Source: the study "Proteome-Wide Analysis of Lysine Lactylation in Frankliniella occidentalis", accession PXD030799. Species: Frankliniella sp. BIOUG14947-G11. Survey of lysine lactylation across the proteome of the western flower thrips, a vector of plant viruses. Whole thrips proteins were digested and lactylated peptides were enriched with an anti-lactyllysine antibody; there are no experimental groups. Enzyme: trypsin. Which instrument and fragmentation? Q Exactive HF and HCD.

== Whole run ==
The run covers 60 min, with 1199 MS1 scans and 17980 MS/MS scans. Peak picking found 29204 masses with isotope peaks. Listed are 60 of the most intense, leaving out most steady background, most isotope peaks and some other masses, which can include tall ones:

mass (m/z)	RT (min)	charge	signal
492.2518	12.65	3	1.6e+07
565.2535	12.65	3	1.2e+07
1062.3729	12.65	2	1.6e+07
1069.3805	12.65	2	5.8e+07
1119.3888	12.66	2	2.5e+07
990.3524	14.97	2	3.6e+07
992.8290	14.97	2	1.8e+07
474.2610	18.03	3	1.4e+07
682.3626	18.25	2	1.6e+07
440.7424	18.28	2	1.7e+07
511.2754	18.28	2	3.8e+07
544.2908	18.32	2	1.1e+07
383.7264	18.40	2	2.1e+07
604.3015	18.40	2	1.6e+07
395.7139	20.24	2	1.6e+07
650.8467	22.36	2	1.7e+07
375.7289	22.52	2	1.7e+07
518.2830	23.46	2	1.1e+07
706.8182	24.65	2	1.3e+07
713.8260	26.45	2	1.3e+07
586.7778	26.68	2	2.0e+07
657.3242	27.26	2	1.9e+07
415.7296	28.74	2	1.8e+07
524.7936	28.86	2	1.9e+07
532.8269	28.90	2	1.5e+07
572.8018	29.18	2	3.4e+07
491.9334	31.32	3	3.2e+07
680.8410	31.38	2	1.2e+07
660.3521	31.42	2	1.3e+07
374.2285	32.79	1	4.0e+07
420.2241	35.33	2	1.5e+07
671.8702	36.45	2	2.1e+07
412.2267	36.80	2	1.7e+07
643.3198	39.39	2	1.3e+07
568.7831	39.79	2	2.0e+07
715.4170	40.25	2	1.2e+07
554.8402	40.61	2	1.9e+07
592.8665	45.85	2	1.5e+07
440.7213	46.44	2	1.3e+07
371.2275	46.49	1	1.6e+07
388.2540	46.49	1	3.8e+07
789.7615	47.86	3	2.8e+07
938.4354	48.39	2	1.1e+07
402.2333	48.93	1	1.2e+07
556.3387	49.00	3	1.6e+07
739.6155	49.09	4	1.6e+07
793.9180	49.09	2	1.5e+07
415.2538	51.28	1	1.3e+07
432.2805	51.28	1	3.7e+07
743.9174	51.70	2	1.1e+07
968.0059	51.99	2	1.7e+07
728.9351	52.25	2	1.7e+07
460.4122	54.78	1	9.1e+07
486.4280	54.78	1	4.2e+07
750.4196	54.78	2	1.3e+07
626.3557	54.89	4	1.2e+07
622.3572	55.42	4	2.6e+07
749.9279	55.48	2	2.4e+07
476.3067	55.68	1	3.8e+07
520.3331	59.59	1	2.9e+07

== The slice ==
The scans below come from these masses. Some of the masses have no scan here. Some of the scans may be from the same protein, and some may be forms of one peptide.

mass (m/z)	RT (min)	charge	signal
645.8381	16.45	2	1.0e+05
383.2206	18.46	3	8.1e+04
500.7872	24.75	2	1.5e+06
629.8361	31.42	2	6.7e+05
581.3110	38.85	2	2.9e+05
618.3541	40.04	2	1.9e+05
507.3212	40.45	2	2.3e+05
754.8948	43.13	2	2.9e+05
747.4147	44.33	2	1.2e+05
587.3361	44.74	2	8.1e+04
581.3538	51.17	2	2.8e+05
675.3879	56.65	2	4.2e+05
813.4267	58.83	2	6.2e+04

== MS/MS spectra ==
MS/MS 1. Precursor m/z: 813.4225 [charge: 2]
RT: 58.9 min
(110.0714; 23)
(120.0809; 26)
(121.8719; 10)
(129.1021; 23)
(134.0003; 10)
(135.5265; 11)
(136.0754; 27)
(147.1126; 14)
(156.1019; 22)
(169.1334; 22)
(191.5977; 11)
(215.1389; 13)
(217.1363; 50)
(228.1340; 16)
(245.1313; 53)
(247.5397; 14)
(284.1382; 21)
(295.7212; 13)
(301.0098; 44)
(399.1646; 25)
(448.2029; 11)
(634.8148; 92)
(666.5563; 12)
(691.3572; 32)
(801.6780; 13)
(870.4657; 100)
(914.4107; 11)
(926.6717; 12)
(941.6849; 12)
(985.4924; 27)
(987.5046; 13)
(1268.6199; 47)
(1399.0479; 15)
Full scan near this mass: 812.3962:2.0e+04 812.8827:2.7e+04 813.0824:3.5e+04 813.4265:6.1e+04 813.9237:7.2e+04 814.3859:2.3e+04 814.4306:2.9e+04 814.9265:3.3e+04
Matched peaks:
mz,ion
129.1021,y1-H2O
147.1126,y1
217.1363,a2
245.1313,b2
284.1382,int(PW)
399.1646,int(PWD)
634.8148,y11^2
691.3572,y12^2
870.4657,y8
985.4924,y9
1268.6199,y11
Possible peptides:
1. IMLPWDPNGK(+72.02)TGPK	0.30
Protein: 40S ribosomal protein S3 (LOC113203226, A0A6J1RXT0, Frankliniella occidentalis), if the peptide is right

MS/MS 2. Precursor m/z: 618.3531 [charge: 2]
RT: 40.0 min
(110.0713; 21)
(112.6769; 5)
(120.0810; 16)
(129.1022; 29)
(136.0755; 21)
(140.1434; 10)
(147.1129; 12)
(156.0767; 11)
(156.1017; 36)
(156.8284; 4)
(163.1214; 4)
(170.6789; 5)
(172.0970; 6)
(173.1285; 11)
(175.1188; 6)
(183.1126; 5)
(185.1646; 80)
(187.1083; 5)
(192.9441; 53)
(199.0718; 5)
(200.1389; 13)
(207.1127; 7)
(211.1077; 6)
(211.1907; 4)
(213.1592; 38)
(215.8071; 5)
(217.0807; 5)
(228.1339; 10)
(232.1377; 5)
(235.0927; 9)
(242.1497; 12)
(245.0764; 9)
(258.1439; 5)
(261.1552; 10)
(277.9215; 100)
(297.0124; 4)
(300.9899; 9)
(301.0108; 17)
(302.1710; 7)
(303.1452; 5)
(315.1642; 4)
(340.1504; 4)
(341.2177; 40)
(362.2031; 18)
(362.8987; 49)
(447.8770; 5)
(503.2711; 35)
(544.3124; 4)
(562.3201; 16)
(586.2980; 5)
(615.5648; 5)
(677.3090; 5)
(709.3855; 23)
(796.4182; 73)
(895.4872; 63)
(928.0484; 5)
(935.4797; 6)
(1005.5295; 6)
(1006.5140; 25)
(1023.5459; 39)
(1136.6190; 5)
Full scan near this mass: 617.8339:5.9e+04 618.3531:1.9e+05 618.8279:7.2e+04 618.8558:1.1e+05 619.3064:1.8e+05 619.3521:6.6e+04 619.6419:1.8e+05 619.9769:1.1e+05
Matched peaks:
mz,ion
120.0810,immonium F
129.1022,y1-H2O
147.1129,y1
185.1646,a2
187.1083,int(VS)
200.1389,int(QV-CO)
213.1592,b2
228.1339,int(QV)
242.1497,int(LQ)
261.1552,y2
302.1710,int(K(+72.02)T)
315.1642,int(QVS)
341.2177,b3
362.2031,y3
503.2711,y8-H2O^2
544.3124,y4-H2O
562.3201,y4
709.3855,y5
796.4182,y6
895.4872,y7
1005.5295,y8-H2O
1006.5140,y8-NH3
1023.5459,y8
1136.6190,y9
Possible peptides:
1. VLQVSFK(+72.02)TNK	0.90
Protein: ELAV-like protein 3 isoform X1 (LOC113205030, A0A9C6TVR3, Frankliniella occidentalis)

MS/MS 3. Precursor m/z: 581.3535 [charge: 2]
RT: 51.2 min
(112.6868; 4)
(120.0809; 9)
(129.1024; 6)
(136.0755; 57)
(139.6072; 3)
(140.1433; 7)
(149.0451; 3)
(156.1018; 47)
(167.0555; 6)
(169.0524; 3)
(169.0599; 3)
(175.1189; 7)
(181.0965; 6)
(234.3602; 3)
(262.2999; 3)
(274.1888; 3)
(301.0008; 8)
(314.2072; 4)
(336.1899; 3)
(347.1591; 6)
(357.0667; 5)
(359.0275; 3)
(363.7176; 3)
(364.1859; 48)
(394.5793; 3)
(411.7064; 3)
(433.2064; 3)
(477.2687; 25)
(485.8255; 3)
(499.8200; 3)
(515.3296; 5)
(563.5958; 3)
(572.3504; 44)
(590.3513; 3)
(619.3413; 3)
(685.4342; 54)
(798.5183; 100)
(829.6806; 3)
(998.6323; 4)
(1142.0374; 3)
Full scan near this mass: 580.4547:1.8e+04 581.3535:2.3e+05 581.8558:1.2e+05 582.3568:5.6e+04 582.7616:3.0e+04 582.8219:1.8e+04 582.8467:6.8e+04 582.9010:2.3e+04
Matched peaks:
mz,ion
136.0755,immonium Y
175.1189,y1
274.1888,y2
314.2072,int(K(+72.02)L)
336.1899,a2
347.1591,b2-NH3
364.1859,b2
477.2687,b3
499.8200,y9^2
515.3296,y5
572.3504,y6
590.3513,b4
685.4342,y7
798.5183,y8
998.6323,y9
Possible peptides:
1. YK(+72.02)LIGGLAVR	0.90
Protein: 40S ribosomal protein S3 (LOC113203226, A0A6J1RXT0, Frankliniella occidentalis)

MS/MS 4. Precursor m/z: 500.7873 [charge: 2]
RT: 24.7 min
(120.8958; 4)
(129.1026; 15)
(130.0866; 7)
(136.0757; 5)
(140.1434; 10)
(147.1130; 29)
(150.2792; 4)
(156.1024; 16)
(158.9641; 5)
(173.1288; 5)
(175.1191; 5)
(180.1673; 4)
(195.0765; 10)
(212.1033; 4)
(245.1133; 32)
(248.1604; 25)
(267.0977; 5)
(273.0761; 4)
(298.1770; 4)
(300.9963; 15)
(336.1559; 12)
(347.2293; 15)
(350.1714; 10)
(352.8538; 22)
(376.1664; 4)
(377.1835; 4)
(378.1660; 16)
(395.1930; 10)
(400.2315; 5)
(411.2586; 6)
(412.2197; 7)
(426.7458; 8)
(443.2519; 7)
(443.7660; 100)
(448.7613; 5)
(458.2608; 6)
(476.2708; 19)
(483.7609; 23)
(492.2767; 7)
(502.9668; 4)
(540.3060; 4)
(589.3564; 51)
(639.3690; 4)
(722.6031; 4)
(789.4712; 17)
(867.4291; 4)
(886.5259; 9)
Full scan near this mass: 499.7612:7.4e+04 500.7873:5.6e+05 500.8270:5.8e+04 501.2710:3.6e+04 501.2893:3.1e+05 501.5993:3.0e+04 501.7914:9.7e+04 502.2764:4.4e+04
Matched peaks:
mz,ion
129.1026,y1-H2O
130.0866,y1-NH3
147.1130,y1
195.0765,b2-NH3
212.1033,b2
248.1604,y2
298.1770,int(PK(+72.02))
347.2293,y3
395.1930,b3-NH3
411.2586,int(PK(+72.02)I)
412.2197,b3
443.2519,int(K(+72.02)IE)
443.7660,y7^2
458.2608,y4-H2O
476.2708,y4
492.2767,precursor-NH3^2
540.3060,int(PK(+72.02)IE)
589.3564,y5
639.3690,int(PK(+72.02)IEV)
789.4712,y6
886.5259,y7
Possible peptides:
1. NPK(+72.02)IEVTK	0.90
Protein: N-acyl-aliphatic-L-amino acid amidohydrolase (LOC113214887, A0A6J1TEN9, Frankliniella occidentalis)

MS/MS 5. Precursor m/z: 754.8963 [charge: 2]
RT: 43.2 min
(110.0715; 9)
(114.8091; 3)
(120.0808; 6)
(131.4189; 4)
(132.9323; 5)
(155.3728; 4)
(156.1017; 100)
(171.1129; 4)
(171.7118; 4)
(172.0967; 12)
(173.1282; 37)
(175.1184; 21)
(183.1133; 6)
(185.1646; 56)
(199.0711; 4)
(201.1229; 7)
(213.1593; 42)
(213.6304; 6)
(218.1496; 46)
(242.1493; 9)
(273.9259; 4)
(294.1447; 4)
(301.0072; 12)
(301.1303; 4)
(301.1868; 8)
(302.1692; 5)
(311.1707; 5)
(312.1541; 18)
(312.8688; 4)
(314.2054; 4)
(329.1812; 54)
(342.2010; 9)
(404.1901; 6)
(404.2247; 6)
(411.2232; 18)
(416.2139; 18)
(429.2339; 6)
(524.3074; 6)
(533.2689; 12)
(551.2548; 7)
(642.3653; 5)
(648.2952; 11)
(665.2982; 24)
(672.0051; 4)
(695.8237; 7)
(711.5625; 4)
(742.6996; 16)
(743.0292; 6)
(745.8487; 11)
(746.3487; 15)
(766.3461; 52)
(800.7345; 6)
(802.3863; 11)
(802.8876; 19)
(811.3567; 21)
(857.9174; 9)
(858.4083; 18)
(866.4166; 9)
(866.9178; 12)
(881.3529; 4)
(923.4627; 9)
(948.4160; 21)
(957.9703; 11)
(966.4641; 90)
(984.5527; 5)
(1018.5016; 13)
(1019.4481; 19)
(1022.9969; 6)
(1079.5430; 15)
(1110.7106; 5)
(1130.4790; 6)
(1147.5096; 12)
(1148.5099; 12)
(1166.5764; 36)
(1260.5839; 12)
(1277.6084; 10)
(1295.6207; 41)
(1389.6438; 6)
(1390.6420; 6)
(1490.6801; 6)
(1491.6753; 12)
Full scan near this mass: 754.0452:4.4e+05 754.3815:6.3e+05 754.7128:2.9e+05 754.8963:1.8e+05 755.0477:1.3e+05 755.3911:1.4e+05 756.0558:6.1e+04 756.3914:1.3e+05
Matched peaks:
mz,ion
120.0808,immonium F
175.1184,y1
185.1646,a2
213.1593,b2
314.2054,a3
342.2010,b3
404.1901,y3
411.2232,b4-H2O
416.2139,int(K(+72.02)TN)
429.2339,b4
524.3074,b5-H2O
551.2548,y4
665.2982,y5
766.3461,y6
966.4641,y7
1079.5430,y8
1166.5764,y9
1277.6084,y10-H2O
1295.6207,y10
Possible peptides:
1. LVESIK(+72.02)TNFNDR isolated at M+1	0.90
Protein: 60S ribosomal protein L7a (LOC113211551, A0A6J1SXT3, Frankliniella occidentalis)

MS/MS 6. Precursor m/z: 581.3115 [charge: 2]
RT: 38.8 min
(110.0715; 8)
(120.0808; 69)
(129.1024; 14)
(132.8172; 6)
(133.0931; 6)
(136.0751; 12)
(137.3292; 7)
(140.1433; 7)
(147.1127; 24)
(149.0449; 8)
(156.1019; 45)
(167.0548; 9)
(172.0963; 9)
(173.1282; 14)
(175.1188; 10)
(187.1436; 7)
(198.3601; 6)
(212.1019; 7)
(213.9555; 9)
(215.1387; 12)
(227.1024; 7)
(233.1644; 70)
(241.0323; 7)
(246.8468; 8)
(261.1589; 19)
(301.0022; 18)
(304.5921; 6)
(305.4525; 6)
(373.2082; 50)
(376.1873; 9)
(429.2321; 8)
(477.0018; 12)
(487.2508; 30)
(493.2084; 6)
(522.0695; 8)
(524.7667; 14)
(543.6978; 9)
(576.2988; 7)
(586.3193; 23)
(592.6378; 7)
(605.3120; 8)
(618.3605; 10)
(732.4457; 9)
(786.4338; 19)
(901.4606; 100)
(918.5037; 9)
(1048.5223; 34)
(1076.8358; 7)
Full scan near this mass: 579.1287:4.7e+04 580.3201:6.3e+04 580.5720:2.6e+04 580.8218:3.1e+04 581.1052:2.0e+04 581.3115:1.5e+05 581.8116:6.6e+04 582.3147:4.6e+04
Matched peaks:
mz,ion
120.0808,immonium F
129.1024,y1-H2O
147.1127,y1
212.1019,int(NP)
227.1024,int(PE)
233.1644,a2
261.1589,b2
373.2082,y3
376.1873,b3
487.2508,y4
524.7667,y8^2
576.2988,b4
586.3193,y5
786.4338,y6
901.4606,y7
1048.5223,y8
Possible peptides:
1. LFDK(+72.02)VNPEK	0.90
Protein: Acyl carrier protein (LOC113202459, A0A6J1RTZ8, Frankliniella occidentalis)

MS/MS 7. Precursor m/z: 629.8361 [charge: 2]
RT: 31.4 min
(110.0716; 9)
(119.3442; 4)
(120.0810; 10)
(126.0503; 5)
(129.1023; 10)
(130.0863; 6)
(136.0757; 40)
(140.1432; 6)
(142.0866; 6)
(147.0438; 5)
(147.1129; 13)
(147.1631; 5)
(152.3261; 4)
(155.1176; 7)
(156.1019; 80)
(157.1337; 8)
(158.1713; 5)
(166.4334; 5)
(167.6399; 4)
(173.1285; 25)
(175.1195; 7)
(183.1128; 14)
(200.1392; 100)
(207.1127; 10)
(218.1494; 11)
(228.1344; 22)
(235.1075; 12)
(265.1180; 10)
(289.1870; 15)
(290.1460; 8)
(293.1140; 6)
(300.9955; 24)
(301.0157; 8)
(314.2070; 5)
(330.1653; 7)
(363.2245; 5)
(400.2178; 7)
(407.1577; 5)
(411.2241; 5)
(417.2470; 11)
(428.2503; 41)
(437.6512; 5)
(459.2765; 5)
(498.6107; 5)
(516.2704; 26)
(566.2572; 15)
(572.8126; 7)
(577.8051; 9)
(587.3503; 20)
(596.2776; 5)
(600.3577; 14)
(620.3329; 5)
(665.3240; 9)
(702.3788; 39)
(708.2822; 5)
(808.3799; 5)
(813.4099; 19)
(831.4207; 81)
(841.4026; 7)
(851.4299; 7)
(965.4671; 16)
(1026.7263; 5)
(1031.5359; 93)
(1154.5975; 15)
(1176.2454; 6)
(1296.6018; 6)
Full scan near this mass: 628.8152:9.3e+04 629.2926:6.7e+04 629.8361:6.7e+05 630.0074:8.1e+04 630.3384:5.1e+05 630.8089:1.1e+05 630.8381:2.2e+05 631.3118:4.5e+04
Matched peaks:
mz,ion
129.1023,y1-H2O
130.0863,y1-NH3
147.1129,y1
200.1392,a2
218.1494,y2
228.1344,b2
289.1870,y3
314.2070,int(LK(+72.02))
330.1653,int(K(+72.02)E)
400.2178,y4-NH3
411.2241,b3-NH3
417.2470,y4
428.2503,b3
516.2704,y9^2
572.8126,y10^2
587.3503,y6
702.3788,y7
813.4099,y8-H2O
831.4207,y8
1031.5359,y9
Possible peptides:
1. NLK(+72.02)EDGIQAAK	0.90
Protein: Guanine nucleotide-binding protein G(O) subunit alpha (LOC113215994, A0A9C6U4J1, Frankliniella occidentalis)

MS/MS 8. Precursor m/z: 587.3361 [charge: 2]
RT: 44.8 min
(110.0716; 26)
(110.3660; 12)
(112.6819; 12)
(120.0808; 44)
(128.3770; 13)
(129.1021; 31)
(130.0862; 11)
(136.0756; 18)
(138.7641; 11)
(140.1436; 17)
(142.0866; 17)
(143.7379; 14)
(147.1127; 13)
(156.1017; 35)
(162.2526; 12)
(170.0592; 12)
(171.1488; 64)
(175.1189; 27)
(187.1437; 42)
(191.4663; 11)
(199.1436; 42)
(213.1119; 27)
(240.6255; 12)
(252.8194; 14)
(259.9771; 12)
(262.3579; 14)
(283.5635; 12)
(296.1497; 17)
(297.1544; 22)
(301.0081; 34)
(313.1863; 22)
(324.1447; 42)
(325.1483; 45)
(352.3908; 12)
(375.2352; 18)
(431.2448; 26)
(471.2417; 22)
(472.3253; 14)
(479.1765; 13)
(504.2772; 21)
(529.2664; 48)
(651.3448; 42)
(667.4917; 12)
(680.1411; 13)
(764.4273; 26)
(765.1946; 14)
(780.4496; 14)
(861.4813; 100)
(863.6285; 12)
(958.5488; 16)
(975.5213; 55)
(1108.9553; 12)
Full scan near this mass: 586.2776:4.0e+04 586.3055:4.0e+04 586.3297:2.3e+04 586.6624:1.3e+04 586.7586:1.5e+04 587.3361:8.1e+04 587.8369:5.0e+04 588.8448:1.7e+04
Matched peaks:
mz,ion
120.0808,immonium F
171.1488,a2
175.1189,y1
199.1436,b2
313.1863,b3
375.2352,y2
431.2448,y6^2
504.2772,y3
651.3448,y4
764.4273,y5
861.4813,y6
975.5213,y7
Possible peptides:
1. VVNPLFEK(+72.02)R	0.90
Protein: 60S ribosomal protein L7a (LOC113211551, A0A6J1SXT3, Frankliniella occidentalis)

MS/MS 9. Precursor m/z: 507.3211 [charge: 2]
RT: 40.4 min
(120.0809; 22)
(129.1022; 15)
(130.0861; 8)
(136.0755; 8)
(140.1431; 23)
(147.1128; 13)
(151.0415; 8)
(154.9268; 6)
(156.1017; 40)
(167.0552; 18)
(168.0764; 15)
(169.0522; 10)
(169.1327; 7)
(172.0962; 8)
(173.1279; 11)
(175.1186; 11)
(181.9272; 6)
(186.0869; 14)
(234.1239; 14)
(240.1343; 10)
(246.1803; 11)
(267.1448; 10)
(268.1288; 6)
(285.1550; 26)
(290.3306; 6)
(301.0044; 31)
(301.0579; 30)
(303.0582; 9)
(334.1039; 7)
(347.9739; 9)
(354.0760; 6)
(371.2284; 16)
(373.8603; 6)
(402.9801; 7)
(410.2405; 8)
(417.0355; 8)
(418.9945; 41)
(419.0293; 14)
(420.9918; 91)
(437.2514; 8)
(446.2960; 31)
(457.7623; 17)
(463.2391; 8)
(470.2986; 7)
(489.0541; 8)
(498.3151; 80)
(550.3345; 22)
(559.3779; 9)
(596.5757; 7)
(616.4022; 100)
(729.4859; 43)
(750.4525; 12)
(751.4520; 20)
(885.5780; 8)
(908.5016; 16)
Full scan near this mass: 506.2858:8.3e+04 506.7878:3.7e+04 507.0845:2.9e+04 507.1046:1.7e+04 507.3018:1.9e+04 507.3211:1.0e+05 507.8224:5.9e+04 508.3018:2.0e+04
Matched peaks:
mz,ion
129.1022,y1-H2O
130.0861,y1-NH3
147.1128,y1
168.0764,b2-H2O
186.0869,b2
246.1803,y2
267.1448,b3-H2O
268.1288,b3-NH3
285.1550,b3
371.2284,int(GIK(+72.02))
437.2514,b5-H2O
446.2960,y3
470.2986,int(GIK(+72.02)V)
498.3151,precursor-H2O^2
550.3345,b6-H2O
559.3779,y4
616.4022,y5
729.4859,y6
750.4525,b7-H2O
885.5780,y8
Possible peptides:
1. QGVLGIK(+72.02)VK	0.90
Protein: 40S ribosomal protein S3 (LOC113203226, A0A6J1RXT0, Frankliniella occidentalis)

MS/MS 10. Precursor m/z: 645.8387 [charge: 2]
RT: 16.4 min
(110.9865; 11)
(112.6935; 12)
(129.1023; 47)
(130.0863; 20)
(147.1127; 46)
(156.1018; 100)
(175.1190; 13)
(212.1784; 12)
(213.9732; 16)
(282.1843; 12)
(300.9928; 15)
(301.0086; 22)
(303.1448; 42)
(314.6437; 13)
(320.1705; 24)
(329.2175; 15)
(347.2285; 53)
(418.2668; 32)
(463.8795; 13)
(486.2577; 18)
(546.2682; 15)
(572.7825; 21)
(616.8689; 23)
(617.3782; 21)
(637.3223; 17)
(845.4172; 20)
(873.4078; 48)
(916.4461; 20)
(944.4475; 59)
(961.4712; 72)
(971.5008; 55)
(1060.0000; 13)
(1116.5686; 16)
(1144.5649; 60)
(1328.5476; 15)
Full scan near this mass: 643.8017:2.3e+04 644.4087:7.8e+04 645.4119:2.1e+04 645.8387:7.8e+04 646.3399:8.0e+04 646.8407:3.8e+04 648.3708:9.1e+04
Matched peaks:
mz,ion
129.1023,y1-H2O
130.0863,y1-NH3
147.1127,y1
303.1448,b2-NH3
320.1705,b2
329.2175,y2-H2O
347.2285,y2
418.2668,y3
486.2577,y8^2
546.2682,b4
572.7825,b9^2
637.3223,precursor-NH3^2
845.4172,a7
873.4078,b7
916.4461,a8
944.4475,b8
971.5008,y8
1116.5686,a9
1144.5649,b9
Possible peptides:
1. YRPETPEAK(+72.02)K	0.90
Protein: 60S ribosomal protein L7a (LOC113211551, A0A6J1SXT3, Frankliniella occidentalis)

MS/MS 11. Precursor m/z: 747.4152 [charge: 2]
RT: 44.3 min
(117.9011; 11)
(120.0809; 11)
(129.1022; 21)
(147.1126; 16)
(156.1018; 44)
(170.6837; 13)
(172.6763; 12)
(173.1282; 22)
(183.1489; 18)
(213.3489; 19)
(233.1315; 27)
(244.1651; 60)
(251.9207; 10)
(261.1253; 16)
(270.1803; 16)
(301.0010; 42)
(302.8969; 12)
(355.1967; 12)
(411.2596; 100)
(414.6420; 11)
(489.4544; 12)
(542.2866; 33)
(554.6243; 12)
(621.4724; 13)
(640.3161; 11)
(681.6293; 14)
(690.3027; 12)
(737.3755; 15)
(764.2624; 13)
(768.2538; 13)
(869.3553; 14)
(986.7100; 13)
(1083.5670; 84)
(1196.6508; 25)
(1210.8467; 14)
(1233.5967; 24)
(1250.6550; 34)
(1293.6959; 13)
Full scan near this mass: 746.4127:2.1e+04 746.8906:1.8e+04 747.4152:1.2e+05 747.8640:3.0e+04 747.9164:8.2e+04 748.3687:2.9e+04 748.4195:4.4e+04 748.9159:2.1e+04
Matched peaks:
mz,ion
129.1022,y1-H2O
147.1126,y1
173.1282,a1
244.1651,y2
270.1803,a2
355.1967,y3-H2O
411.2596,b3
542.2866,y10^2
737.3755,b6
1083.5670,y10
1196.6508,y11
1250.6550,b11
1293.6959,y12
Possible peptides:
1. K(+72.02)PLPDNVSVVEPK	0.90
Protein: 40S ribosomal protein S3 (LOC113203226, A0A6J1RXT0, Frankliniella occidentalis)

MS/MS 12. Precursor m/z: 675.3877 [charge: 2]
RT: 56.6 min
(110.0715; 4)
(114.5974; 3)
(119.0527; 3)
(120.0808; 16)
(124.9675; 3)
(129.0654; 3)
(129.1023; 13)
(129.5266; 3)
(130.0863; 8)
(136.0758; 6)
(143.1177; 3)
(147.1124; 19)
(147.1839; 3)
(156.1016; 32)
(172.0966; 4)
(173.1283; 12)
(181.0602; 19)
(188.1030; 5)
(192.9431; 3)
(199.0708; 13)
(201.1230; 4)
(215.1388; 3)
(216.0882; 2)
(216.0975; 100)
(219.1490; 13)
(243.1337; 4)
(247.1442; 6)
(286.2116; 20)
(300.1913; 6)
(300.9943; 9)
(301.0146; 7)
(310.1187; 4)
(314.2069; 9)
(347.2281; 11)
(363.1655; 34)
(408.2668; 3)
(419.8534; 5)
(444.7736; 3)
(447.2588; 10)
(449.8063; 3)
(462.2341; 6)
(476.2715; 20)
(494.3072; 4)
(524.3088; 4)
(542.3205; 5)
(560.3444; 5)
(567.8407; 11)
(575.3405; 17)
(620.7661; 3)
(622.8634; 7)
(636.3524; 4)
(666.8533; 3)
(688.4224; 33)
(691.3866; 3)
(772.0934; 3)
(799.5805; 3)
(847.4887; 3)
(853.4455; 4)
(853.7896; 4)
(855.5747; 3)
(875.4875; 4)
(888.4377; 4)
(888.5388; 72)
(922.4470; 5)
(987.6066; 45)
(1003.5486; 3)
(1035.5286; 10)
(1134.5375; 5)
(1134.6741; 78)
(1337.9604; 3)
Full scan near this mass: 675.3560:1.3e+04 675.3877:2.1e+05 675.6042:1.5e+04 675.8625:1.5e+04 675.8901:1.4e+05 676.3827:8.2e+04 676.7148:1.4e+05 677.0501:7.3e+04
Matched peaks:
mz,ion
120.0808,immonium F
129.1023,y1-H2O
130.0863,y1-NH3
147.1124,y1
173.1283,int(SI-CO)
188.1030,a2
199.0708,b2-NH3
201.1230,int(SI)
216.0975,b2
219.1490,int(FV-CO)
247.1442,int(FV)
286.2116,int(K(+72.02)L-CO)
300.1913,int(VK(+72.02))
314.2069,int(K(+72.02)L)
347.2281,y3
363.1655,b3
444.7736,y7^2
447.2588,int(FVK(+72.02))
462.2341,b4
476.2715,y4
494.3072,y8^2
542.3205,int(K(+72.02)LVE)
560.3444,int(FVK(+72.02)L)
567.8407,y9^2
575.3405,y5
622.8634,y10-H2O^2
688.4224,y6
888.5388,y7
987.6066,y8
1003.5486,b8
1134.6741,y9
Possible peptides:
1. SQFVK(+72.02)LVESIK	0.90
Protein: 60S ribosomal protein L7a (LOC113211551, A0A6J1SXT3, Frankliniella occidentalis)

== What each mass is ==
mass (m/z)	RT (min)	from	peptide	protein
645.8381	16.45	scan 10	YRPETPEAK(+72.02)K	60S ribosomal protein L7a (A0A6J1SXT3)
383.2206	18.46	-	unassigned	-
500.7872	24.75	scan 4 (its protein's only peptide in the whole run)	NPK(+72.02)IEVTK	N-acyl-aliphatic-L-amino acid amidohydrolase (A0A6J1TEN9) (rests on one peptide)
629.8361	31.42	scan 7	NLK(+72.02)EDGIQAAK	Guanine nucleotide-binding protein G(O) subunit alpha (A0A9C6U4J1)
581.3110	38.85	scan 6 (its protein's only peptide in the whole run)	LFDK(+72.02)VNPEK	Acyl carrier protein (A0A6J1RTZ8) (rests on one peptide)
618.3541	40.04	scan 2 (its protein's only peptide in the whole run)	VLQVSFK(+72.02)TNK	ELAV-like protein 3 isoform X1 (A0A9C6TVR3) (rests on one peptide)
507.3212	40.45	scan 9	QGVLGIK(+72.02)VK	40S ribosomal protein S3 (A0A6J1RXT0)
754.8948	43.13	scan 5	LVESIK(+72.02)TNFNDR isolated at M+1	60S ribosomal protein L7a (A0A6J1SXT3)
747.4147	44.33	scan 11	K(+72.02)PLPDNVSVVEPK	40S ribosomal protein S3 (A0A6J1RXT0)
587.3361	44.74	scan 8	VVNPLFEK(+72.02)R	60S ribosomal protein L7a (A0A6J1SXT3)
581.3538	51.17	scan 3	YK(+72.02)LIGGLAVR	40S ribosomal protein S3 (A0A6J1RXT0)
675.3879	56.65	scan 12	SQFVK(+72.02)LVESIK	60S ribosomal protein L7a (A0A6J1SXT3)
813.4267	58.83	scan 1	IMLPWDPNGK(+72.02)TGPK (only a guess)	40S ribosomal protein S3 (A0A6J1RXT0), if the peptide is right

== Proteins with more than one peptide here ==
- Scans 3, 9 and 11: 3 peptides of 40S ribosomal protein S3 (LOC113203226, A0A6J1RXT0, Frankliniella occidentalis). These scans cover residues 107-116, 179-187 and 202-214 of its 237 residues. Scan 1 may belong here too.
- Scans 5, 8, 10 and 12: 4 peptides of 60S ribosomal protein L7a (LOC113211551, A0A6J1SXT3, Frankliniella occidentalis). These scans cover residues 29-37, 104-113 and 215-231 of its 268 residues.